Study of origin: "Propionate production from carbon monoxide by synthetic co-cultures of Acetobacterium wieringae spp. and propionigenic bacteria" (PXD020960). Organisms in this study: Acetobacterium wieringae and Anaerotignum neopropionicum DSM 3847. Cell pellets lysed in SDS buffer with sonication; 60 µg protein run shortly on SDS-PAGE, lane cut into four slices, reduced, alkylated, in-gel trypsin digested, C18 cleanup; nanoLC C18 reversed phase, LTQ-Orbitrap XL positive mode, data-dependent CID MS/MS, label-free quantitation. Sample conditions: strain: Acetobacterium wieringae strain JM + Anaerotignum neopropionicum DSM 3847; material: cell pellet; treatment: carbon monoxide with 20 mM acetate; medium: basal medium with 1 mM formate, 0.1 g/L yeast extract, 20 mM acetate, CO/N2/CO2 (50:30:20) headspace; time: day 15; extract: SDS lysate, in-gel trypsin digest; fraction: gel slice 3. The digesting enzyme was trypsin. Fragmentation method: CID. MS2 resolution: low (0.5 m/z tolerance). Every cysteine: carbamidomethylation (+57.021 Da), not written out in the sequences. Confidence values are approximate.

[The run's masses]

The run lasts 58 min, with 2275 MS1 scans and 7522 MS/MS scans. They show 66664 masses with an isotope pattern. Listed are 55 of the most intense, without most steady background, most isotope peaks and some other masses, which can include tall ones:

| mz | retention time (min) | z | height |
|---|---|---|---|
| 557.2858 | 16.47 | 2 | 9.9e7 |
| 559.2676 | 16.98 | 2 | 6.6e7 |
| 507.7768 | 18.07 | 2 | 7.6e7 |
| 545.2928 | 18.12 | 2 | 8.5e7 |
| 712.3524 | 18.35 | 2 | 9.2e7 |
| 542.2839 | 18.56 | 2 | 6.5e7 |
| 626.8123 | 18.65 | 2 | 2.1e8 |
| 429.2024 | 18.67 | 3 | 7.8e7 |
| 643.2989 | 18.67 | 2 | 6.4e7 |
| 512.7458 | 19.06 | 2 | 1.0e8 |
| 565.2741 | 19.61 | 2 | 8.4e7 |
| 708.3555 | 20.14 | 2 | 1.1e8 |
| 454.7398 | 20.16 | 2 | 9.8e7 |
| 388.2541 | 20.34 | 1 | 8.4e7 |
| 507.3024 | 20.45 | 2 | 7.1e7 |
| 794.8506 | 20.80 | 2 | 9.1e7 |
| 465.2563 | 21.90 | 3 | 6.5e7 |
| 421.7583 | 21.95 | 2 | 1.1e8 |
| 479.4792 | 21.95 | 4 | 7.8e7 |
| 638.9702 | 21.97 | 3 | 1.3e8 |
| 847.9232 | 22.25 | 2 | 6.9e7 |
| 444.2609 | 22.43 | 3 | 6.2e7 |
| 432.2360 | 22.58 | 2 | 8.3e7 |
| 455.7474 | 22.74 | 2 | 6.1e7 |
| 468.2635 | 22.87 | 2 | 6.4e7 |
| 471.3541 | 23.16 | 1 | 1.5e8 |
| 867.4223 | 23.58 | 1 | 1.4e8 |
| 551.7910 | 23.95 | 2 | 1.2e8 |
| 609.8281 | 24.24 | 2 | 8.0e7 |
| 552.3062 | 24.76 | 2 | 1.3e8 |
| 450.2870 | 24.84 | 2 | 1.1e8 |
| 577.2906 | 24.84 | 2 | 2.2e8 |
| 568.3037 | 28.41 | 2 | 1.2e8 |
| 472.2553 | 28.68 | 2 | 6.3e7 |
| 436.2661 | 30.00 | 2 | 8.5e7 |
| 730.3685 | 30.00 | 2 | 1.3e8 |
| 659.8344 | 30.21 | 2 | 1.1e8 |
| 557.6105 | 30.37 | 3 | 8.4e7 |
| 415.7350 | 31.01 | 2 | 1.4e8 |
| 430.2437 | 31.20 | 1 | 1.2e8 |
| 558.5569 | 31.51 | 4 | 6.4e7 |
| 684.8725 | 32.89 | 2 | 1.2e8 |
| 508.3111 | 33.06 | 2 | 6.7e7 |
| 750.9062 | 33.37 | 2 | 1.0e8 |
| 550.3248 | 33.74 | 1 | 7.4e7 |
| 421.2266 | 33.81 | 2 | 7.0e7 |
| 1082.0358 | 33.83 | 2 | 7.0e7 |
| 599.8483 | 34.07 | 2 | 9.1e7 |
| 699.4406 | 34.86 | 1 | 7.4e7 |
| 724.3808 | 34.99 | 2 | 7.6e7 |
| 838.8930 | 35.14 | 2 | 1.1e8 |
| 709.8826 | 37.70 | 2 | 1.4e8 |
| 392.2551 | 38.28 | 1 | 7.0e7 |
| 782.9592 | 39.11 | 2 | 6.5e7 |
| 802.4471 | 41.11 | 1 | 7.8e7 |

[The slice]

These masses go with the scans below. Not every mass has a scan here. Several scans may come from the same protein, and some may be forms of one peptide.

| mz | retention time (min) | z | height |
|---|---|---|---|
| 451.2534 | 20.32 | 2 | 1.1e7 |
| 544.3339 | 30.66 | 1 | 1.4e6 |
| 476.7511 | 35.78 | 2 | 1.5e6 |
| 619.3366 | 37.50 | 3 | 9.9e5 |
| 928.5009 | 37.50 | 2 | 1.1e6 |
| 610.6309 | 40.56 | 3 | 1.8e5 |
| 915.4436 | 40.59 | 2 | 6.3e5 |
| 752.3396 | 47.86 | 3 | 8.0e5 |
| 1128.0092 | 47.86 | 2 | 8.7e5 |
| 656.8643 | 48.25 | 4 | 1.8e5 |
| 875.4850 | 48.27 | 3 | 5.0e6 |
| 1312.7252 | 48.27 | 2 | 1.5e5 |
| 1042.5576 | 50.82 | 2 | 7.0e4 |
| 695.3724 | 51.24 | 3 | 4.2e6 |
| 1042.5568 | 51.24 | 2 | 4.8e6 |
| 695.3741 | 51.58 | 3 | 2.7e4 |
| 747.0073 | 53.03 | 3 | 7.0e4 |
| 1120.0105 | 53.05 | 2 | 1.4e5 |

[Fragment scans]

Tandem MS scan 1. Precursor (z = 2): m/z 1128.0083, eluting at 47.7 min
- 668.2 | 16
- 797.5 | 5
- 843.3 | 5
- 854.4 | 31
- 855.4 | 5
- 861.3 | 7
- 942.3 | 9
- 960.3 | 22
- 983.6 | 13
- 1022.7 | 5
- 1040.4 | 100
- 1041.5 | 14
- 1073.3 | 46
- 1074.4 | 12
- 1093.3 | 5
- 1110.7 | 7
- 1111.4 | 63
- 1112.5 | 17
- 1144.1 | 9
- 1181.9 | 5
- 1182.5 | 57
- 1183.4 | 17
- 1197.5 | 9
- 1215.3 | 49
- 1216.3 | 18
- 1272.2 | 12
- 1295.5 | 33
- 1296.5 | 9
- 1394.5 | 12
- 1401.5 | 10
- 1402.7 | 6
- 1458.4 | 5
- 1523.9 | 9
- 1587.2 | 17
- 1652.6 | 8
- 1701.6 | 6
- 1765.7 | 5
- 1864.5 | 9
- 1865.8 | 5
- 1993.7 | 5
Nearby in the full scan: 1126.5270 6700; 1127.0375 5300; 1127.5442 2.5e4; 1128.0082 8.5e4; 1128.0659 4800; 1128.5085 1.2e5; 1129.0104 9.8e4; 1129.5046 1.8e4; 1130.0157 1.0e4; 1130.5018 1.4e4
Explained peaks: 668.2 y6, 797.5 y7, 843.3 b8-H2O, 854.4 y8, 855.4 y8 13C, 861.3 b8, 942.3 b9-H2O, 960.3 b9, 983.6 y9, 1040.4 y10, 1041.5 y10 13C, 1073.3 b10, 1074.4 b10 13C, 1093.3 y11-H2O, 1111.4 y11, 1112.5 y11 13C, 1182.5 y12, 1183.4 y12 13C, 1197.5 b12-H2O, 1215.3 b12, 1216.3 b12 13C, 1272.2 b13, 1295.5 y13, 1296.5 y13 13C, 1394.5 y14, 1401.5 b14, 1458.4 b15, 1652.6 y16, 1701.6 b18, 1765.7 y17, 1864.5 b19 or y18, 1993.7 b20
Likeliest peptide: AGM[Oxidation]DVLEEVLAAGEGEGGYEDK
Confidence: confident, 99%
Next best: -
Protein: Dimethylamine corrinoid protein 3 (FXB42_14340, A0A5D0WJM9, Acetobacterium wieringae)

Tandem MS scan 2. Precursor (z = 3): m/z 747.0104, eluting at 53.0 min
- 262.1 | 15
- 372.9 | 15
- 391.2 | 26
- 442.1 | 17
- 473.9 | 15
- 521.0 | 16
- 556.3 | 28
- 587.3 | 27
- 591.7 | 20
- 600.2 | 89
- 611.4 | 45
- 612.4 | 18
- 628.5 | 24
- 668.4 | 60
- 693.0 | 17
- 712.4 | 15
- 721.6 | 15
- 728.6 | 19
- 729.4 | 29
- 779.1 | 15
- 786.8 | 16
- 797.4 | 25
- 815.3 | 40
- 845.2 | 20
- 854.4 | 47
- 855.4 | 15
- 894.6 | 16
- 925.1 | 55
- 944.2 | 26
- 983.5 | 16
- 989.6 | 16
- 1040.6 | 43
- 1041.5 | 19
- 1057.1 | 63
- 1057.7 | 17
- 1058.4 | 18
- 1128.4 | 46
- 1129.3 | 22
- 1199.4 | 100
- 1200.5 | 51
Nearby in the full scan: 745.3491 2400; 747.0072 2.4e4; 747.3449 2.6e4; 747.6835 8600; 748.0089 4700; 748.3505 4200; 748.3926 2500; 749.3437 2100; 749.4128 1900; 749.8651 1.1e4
Against scan 1, this peptide measures about 15.99 Da lighter. The peaks in common include that scan's y6, y7, y8, y9 and y10. Moved by the same mass: that scan's b8 to 845.2, b10 to 1057.7, b12 to 1199.4.
Explained peaks: 262.1 y2, 391.2 y3, 521.0 y10 2+, 556.3 y11 2+, 587.3 b6, 591.7 y12 2+ or b12-H2O 2+, 600.2 b12 2+, 611.4 y5, 612.4 y5 13C, 668.4 y6, 786.8 b16 2+, 797.4 y7, 815.3 b17 2+, 845.2 b8, 854.4 y8, 855.4 y8 13C, 925.1 b19 2+, 983.5 y9, 989.6 b20 2+, 1040.6 y10, 1041.5 y10 13C, 1057.7 b10, 1128.4 b11, 1129.3 b11 13C, 1199.4 b12, 1200.5 b12 13C
Likeliest peptide: AGMDVLEEVLAAGEGEGGYEDK
Confidence: confident, 99%
Next best: -
Protein: Dimethylamine corrinoid protein 3 (FXB42_14340, A0A5D0WJM9, Acetobacterium wieringae)

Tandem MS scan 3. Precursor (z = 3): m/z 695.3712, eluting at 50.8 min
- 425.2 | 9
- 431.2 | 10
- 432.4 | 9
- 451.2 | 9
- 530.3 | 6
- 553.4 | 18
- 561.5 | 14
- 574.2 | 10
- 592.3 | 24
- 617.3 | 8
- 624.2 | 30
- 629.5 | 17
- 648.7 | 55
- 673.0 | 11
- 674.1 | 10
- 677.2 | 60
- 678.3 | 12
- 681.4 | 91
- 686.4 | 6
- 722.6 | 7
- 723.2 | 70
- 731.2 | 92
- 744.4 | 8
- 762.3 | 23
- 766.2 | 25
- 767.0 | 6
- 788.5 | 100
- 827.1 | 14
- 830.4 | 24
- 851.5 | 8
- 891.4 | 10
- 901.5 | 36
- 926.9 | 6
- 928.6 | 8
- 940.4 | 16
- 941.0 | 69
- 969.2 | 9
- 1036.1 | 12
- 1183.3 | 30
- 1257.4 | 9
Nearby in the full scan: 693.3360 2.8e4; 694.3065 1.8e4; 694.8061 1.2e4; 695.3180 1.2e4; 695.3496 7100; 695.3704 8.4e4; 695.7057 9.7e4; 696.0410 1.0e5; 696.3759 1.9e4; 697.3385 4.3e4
Explained peaks: 425.2 b4, 451.2 y9 2+, 553.4 y11 2+, 592.3 b11 2+, 617.3 y12 2+, 624.2 b6, 648.7 b12 2+, 677.2 b13 2+, 681.4 y13 2+, 723.2 b7, 731.2 y7, 762.3 b15 2+, 766.2 y15 2+, 788.5 y8, 827.1 b16 2+, 830.4 y16 2+, 851.5 b8, 891.4 b17 2+, 901.5 y9, 928.6 y18 2+, 941.0 b18 2+, 969.2 b19 2+, 1036.1 b10, 1183.3 b11
Likeliest peptide: IDPVQAVQQGFIGGIEEVGK
Confidence: confident, 99%
Next best: -
Protein: Dimethylamine corrinoid protein 3 (FXB42_14340, A0A5D0WJM9, Acetobacterium wieringae)

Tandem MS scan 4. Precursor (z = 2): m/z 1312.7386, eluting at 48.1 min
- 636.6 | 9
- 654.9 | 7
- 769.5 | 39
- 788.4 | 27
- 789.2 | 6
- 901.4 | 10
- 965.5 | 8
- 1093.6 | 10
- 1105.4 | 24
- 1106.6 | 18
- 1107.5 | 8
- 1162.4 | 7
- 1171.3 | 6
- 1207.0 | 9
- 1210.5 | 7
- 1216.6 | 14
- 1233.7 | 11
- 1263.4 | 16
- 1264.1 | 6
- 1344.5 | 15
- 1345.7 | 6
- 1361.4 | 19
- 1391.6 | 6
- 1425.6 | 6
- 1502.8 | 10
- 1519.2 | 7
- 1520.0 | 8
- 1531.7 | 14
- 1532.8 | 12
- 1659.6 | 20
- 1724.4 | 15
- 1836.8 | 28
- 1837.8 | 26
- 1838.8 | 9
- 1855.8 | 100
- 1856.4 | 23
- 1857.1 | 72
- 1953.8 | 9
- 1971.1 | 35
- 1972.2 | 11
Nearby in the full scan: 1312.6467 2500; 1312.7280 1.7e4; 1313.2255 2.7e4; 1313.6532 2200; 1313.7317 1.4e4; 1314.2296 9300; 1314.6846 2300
Compared with scan 3, this peptide measures about 540.37 Da heavier. The peaks in common include scan 3's y8 and y9. Shifted by that mass: scan 3's b4 to 965.5 (b9 here), b8 to 1391.6 (b13 here).
Explained peaks: 636.6 b6-H2O, 769.5 b7, 788.4 y8, 789.2 y8 13C, 901.4 y9, 965.5 b9, 1093.6 b10, 1105.4 y11, 1106.6 y11 13C, 1171.3 y22 2+, 1207.0 y23 2+, 1216.6 y12-NH3, 1233.7 y12, 1263.4 y24 2+ or b12, 1344.5 y13-NH3, 1345.7 y13-NH3 13C, 1361.4 y13, 1391.6 b13, 1502.8 b14-NH3, 1520.0 b14, 1531.7 y15, 1532.8 y15 13C, 1659.6 y16, 1836.8 b17, 1837.8 b17 13C, 1855.8 y18, 1953.8 y19-NH3, 1971.1 y19, 1972.2 y19 13C
Likeliest peptide: VIAEKIDPVQAVQQGFIGGIEEVGK
Confidence: fairly confident, 90%
Next best: -
Protein: Dimethylamine corrinoid protein 3 (FXB42_14340, A0A5D0WJM9, Acetobacterium wieringae)

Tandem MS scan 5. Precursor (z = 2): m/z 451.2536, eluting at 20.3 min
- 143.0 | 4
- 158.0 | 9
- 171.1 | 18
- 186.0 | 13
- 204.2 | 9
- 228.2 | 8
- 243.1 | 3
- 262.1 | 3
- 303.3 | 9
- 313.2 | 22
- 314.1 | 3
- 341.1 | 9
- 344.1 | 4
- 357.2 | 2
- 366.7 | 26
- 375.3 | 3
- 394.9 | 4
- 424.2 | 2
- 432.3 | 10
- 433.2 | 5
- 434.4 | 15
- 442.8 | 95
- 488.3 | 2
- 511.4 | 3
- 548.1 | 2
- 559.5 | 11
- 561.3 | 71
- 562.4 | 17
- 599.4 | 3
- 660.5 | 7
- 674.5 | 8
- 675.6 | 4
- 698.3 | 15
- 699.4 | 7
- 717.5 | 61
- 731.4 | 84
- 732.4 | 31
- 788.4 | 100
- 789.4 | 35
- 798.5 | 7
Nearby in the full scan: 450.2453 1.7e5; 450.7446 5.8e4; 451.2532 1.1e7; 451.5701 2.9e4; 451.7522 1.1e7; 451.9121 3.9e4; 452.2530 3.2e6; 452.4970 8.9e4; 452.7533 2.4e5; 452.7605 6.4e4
Explained peaks: 171.1 b2, 204.2 y2, 228.2 b3, 303.3 y3, 313.2 a4, 341.1 b4, 394.9 y8 2+, 432.3 y4, 561.3 y5, 562.4 y5 13C, 599.4 b6, 674.5 y6, 675.6 y6 13C, 698.3 b7, 699.4 b7 13C, 731.4 y7, 732.4 y7 13C, 788.4 y8, 789.4 y8 13C
Likeliest peptide: IGGIEEVGK
Confidence: confident, 99%
Next best: -
Protein: Dimethylamine corrinoid protein 3 (FXB42_14340, A0A5D0WJM9, Acetobacterium wieringae)

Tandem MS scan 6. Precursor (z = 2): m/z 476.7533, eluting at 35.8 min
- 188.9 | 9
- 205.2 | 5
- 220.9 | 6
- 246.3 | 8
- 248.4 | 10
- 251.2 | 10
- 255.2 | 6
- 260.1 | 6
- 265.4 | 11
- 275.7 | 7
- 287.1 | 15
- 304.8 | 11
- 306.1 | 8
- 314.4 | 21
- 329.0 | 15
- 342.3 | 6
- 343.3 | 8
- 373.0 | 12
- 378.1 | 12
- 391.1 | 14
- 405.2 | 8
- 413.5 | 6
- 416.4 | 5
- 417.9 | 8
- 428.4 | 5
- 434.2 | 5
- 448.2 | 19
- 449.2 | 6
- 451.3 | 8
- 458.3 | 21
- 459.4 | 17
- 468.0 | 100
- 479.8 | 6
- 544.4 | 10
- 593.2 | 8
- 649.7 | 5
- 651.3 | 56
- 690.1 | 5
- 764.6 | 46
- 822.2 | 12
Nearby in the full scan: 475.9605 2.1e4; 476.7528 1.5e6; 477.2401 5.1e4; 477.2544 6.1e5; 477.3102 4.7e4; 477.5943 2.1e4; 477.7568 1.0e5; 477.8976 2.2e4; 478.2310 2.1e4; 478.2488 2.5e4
Explained peaks: 188.9 b2, 260.1 y2, 468.0 parent-H2O 2+, 651.3 y5, 764.6 y6
Likeliest peptide: STIFDEIK
Confidence: tentative, 50%
Next best: other [tentative, 50%]
Protein: Dimethylamine corrinoid protein 3 (FXB42_14340, A0A5D0WJM9, Acetobacterium wieringae), if the peptide is right

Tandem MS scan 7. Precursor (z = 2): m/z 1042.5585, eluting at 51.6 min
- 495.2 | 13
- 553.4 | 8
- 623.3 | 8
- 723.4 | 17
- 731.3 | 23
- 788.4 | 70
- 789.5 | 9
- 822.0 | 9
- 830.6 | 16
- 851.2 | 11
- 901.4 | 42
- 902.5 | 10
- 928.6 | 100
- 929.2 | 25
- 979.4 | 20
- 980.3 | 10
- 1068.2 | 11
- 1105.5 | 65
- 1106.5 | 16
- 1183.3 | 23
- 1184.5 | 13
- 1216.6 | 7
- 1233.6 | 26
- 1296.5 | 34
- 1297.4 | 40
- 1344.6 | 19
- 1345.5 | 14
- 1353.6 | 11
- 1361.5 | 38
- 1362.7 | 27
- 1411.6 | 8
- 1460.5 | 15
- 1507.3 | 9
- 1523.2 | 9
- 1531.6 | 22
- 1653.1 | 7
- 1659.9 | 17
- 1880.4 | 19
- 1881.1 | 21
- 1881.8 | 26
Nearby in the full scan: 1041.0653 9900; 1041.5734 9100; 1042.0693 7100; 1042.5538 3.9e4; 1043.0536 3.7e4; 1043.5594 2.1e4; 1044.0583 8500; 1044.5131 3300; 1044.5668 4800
Same neutral mass as scan 3, in a different charge state. Recurring here: scan 3's b7, b8, b11, y7, y8, y9, y16 2+ and y18 2+.
Explained peaks: 723.4 b7, 731.3 y7, 788.4 y8, 789.5 y8 13C, 830.6 y16 2+, 851.2 b8, 901.4 y9, 902.5 y9 13C, 928.6 y18 2+, 979.4 b9, 980.3 b9 13C, 1105.5 y11, 1106.5 y11 13C, 1183.3 b11, 1184.5 b11 13C, 1216.6 y12-NH3, 1233.6 y12, 1296.5 b12, 1344.6 y13-NH3, 1345.5 y13-NH3 13C, 1353.6 b13, 1361.5 y13, 1460.5 y14, 1531.6 y15, 1653.1 b16, 1659.9 y16, 1881.1 b18
Likeliest peptide: IDPVQAVQQGFIGGIEEVGK
Confidence: confident, 99%
Next best: -
Protein: Dimethylamine corrinoid protein 3 (FXB42_14340, A0A5D0WJM9, Acetobacterium wieringae)

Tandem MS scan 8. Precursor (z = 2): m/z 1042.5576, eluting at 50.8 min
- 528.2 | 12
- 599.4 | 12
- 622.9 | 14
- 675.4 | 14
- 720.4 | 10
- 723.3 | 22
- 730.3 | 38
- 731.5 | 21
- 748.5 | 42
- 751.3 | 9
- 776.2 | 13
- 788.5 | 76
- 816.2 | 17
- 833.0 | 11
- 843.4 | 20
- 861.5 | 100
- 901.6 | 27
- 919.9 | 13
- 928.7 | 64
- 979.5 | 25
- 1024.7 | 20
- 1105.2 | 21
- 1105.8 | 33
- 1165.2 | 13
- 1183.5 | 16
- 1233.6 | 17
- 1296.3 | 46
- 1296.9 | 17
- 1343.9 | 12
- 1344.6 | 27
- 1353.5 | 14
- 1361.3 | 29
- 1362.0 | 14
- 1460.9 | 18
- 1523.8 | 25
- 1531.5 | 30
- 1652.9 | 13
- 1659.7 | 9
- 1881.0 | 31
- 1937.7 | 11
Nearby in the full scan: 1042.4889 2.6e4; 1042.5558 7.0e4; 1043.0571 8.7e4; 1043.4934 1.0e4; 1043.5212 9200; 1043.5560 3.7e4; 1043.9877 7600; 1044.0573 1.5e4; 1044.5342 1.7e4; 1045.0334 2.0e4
Same precursor as scan 7. Shared peaks include that scan's y7, y8, y9, y11, y12, y14, y16 and y18 2+.
Explained peaks: 723.3 b7, 731.5 y7, 788.5 y8, 901.6 y9, 928.7 y18 2+, 979.5 b9, 1105.8 y11, 1183.5 b11, 1233.6 y12, 1344.6 y13-NH3, 1353.5 b13, 1460.9 y14, 1523.8 b15, 1652.9 b16, 1659.7 y16, 1881.0 b18
Likeliest peptide: IDPVQAVQQGFIGGIEEVGK
Confidence: confident, 99%
Next best: -
Protein: Dimethylamine corrinoid protein 3 (FXB42_14340, A0A5D0WJM9, Acetobacterium wieringae)

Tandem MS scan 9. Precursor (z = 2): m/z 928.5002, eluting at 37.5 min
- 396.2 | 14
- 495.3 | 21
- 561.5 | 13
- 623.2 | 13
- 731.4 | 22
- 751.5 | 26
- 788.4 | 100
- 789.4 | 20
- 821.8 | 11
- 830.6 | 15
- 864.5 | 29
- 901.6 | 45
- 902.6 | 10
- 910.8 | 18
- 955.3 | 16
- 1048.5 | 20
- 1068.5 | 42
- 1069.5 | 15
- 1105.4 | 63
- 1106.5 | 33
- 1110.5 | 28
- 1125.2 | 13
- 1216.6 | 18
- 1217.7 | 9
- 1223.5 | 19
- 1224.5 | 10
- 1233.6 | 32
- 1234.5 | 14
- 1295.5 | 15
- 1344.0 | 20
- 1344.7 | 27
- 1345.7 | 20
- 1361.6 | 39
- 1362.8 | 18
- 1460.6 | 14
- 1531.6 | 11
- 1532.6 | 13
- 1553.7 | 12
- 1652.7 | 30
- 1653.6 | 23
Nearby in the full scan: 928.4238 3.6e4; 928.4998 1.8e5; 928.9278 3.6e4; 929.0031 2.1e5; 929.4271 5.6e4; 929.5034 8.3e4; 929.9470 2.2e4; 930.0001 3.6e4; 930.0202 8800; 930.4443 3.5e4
Against scan 3, the neutral mass is about 228.11 Da lighter. Recurring here: that scan's y7, y8, y9 and y16 2+. Moved by the same mass: scan 3's b6 to 396.2 (b4 here), b7 to 495.3 (b5 here), b8 to 623.2 (b6 here), b11 to 955.3 (b9 here).
Explained peaks: 396.2 b4, 495.3 b5, 623.2 b6, 731.4 y7, 751.5 b7, 788.4 y8, 789.4 y8 13C, 830.6 y16 2+, 901.6 y9, 902.6 y9 13C, 955.3 b9, 1048.5 y10, 1068.5 b10, 1069.5 b10 13C, 1105.4 y11, 1106.5 y11 13C, 1216.6 y12-NH3, 1217.7 y12-NH3 13C, 1233.6 y12, 1234.5 y12 13C, 1295.5 b13, 1344.7 y13-NH3, 1345.7 y13-NH3 13C, 1361.6 y13, 1362.8 y13 13C, 1460.6 y14, 1531.6 y15, 1532.6 y15 13C, 1553.7 b15, 1652.7 b16, 1653.6 b16 13C
Likeliest peptide: PVQAVQQGFIGGIEEVGK
Confidence: confident, 99%
Next best: -
Protein: Dimethylamine corrinoid protein 3 (FXB42_14340, A0A5D0WJM9, Acetobacterium wieringae)

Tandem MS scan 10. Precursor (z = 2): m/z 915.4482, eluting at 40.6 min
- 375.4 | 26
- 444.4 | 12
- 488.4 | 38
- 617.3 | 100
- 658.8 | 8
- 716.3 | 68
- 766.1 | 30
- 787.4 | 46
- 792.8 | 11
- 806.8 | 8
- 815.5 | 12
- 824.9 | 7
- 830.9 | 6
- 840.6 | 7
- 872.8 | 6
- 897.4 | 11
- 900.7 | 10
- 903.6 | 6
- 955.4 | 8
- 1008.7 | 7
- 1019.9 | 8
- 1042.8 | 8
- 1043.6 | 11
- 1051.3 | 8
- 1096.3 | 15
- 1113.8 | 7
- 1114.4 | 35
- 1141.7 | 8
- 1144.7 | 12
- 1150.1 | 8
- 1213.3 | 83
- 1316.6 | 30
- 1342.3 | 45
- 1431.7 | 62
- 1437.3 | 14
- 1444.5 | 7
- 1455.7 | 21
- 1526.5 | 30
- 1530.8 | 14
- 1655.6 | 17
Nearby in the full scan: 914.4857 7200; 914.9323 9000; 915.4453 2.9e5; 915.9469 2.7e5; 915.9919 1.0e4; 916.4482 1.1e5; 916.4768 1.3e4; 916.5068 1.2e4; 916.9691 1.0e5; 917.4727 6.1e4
Explained peaks: 375.4 y3, 488.4 y4, 617.3 y5, 658.8 y12 2+, 716.3 y6, 766.1 y14 2+, 787.4 y7, 815.5 b8, 900.7 y8, 1043.6 b10, 1096.3 b11-H2O, 1114.4 b11, 1144.7 y10, 1213.3 b12, 1316.6 y12, 1342.3 b13, 1431.7 y13, 1455.7 b14, 1526.5 b15, 1530.8 y14, 1655.6 b16
Likeliest peptide: DAIVDGDEDLAVELAER
Confidence: confident, 99%
Next best: -
Protein: Dimethylamine corrinoid protein 3 (FXB42_14340, A0A5D0WJM9, Acetobacterium wieringae)

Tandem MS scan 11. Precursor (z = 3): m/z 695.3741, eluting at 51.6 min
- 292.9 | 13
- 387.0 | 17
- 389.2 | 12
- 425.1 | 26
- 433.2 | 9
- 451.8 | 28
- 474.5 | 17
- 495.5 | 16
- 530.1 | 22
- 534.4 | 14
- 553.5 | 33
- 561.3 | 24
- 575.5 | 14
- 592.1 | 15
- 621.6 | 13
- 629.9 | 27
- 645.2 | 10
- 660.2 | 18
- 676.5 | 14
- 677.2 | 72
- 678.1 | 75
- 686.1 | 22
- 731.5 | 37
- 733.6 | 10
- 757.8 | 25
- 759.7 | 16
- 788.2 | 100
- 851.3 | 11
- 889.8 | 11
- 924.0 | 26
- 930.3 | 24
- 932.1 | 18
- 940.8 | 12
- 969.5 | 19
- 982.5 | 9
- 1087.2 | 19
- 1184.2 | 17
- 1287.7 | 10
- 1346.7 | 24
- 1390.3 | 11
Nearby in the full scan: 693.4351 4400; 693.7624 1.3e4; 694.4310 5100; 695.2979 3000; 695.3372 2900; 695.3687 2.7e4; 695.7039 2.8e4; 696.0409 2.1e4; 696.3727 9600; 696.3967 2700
The same neutral mass as scan 7, in a different charge state and at about the same time. The peaks in common include that scan's b8, y7 and y8.
Explained peaks: 425.1 b4, 553.5 y11 2+, 561.3 y5, 677.2 b13 2+, 731.5 y7, 788.2 y8, 851.3 b8, 932.1 b18-H2O 2+, 940.8 b18 2+, 969.5 b19 2+
Likeliest peptide: IDPVQAVQQGFIGGIEEVGK
Confidence: fairly confident, 90%
Next best: -
Protein: Dimethylamine corrinoid protein 3 (FXB42_14340, A0A5D0WJM9, Acetobacterium wieringae)

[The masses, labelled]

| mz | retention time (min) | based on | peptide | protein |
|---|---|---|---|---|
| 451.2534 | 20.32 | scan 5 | IGGIEEVGK | Dimethylamine corrinoid protein 3 (A0A5D0WJM9) |
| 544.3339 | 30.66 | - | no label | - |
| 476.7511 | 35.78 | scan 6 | STIFDEIK (uncertain) | Dimethylamine corrinoid protein 3 (A0A5D0WJM9), if the peptide is right |
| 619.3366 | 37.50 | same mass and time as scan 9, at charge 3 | PVQAVQQGFIGGIEEVGK | Dimethylamine corrinoid protein 3 (A0A5D0WJM9) |
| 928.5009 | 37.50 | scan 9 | PVQAVQQGFIGGIEEVGK | Dimethylamine corrinoid protein 3 (A0A5D0WJM9) |
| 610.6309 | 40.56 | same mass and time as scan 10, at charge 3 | DAIVDGDEDLAVELAER | Dimethylamine corrinoid protein 3 (A0A5D0WJM9) |
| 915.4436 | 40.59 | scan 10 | DAIVDGDEDLAVELAER | Dimethylamine corrinoid protein 3 (A0A5D0WJM9) |
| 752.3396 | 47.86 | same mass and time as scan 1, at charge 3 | AGM[Oxidation]DVLEEVLAAGEGEGGYEDK | Dimethylamine corrinoid protein 3 (A0A5D0WJM9) |
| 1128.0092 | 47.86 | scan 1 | AGM[Oxidation]DVLEEVLAAGEGEGGYEDK | Dimethylamine corrinoid protein 3 (A0A5D0WJM9) |
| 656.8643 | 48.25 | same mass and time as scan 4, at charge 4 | VIAEKIDPVQAVQQGFIGGIEEVGK | Dimethylamine corrinoid protein 3 (A0A5D0WJM9) |
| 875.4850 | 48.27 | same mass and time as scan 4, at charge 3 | VIAEKIDPVQAVQQGFIGGIEEVGK | Dimethylamine corrinoid protein 3 (A0A5D0WJM9) |
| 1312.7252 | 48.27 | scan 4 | VIAEKIDPVQAVQQGFIGGIEEVGK | Dimethylamine corrinoid protein 3 (A0A5D0WJM9) |
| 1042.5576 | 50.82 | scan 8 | IDPVQAVQQGFIGGIEEVGK | Dimethylamine corrinoid protein 3 (A0A5D0WJM9) |
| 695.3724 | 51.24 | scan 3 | IDPVQAVQQGFIGGIEEVGK | Dimethylamine corrinoid protein 3 (A0A5D0WJM9) |
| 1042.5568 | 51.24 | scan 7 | IDPVQAVQQGFIGGIEEVGK | Dimethylamine corrinoid protein 3 (A0A5D0WJM9) |
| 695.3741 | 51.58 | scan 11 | IDPVQAVQQGFIGGIEEVGK | Dimethylamine corrinoid protein 3 (A0A5D0WJM9) |
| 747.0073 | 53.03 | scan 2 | AGMDVLEEVLAAGEGEGGYEDK | Dimethylamine corrinoid protein 3 (A0A5D0WJM9) |
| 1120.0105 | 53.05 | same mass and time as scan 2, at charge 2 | AGMDVLEEVLAAGEGEGGYEDK | Dimethylamine corrinoid protein 3 (A0A5D0WJM9) |

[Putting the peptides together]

- Scans 1, 2, 3, 4, 5, 7, 8, 9, 10 and 11: 6 peptides of Dimethylamine corrinoid protein 3 (FXB42_14340, A0A5D0WJM9, Acetobacterium wieringae). These scans cover residues 10-51 and 72-93 of its 215 residues. Scan 6 may belong here too.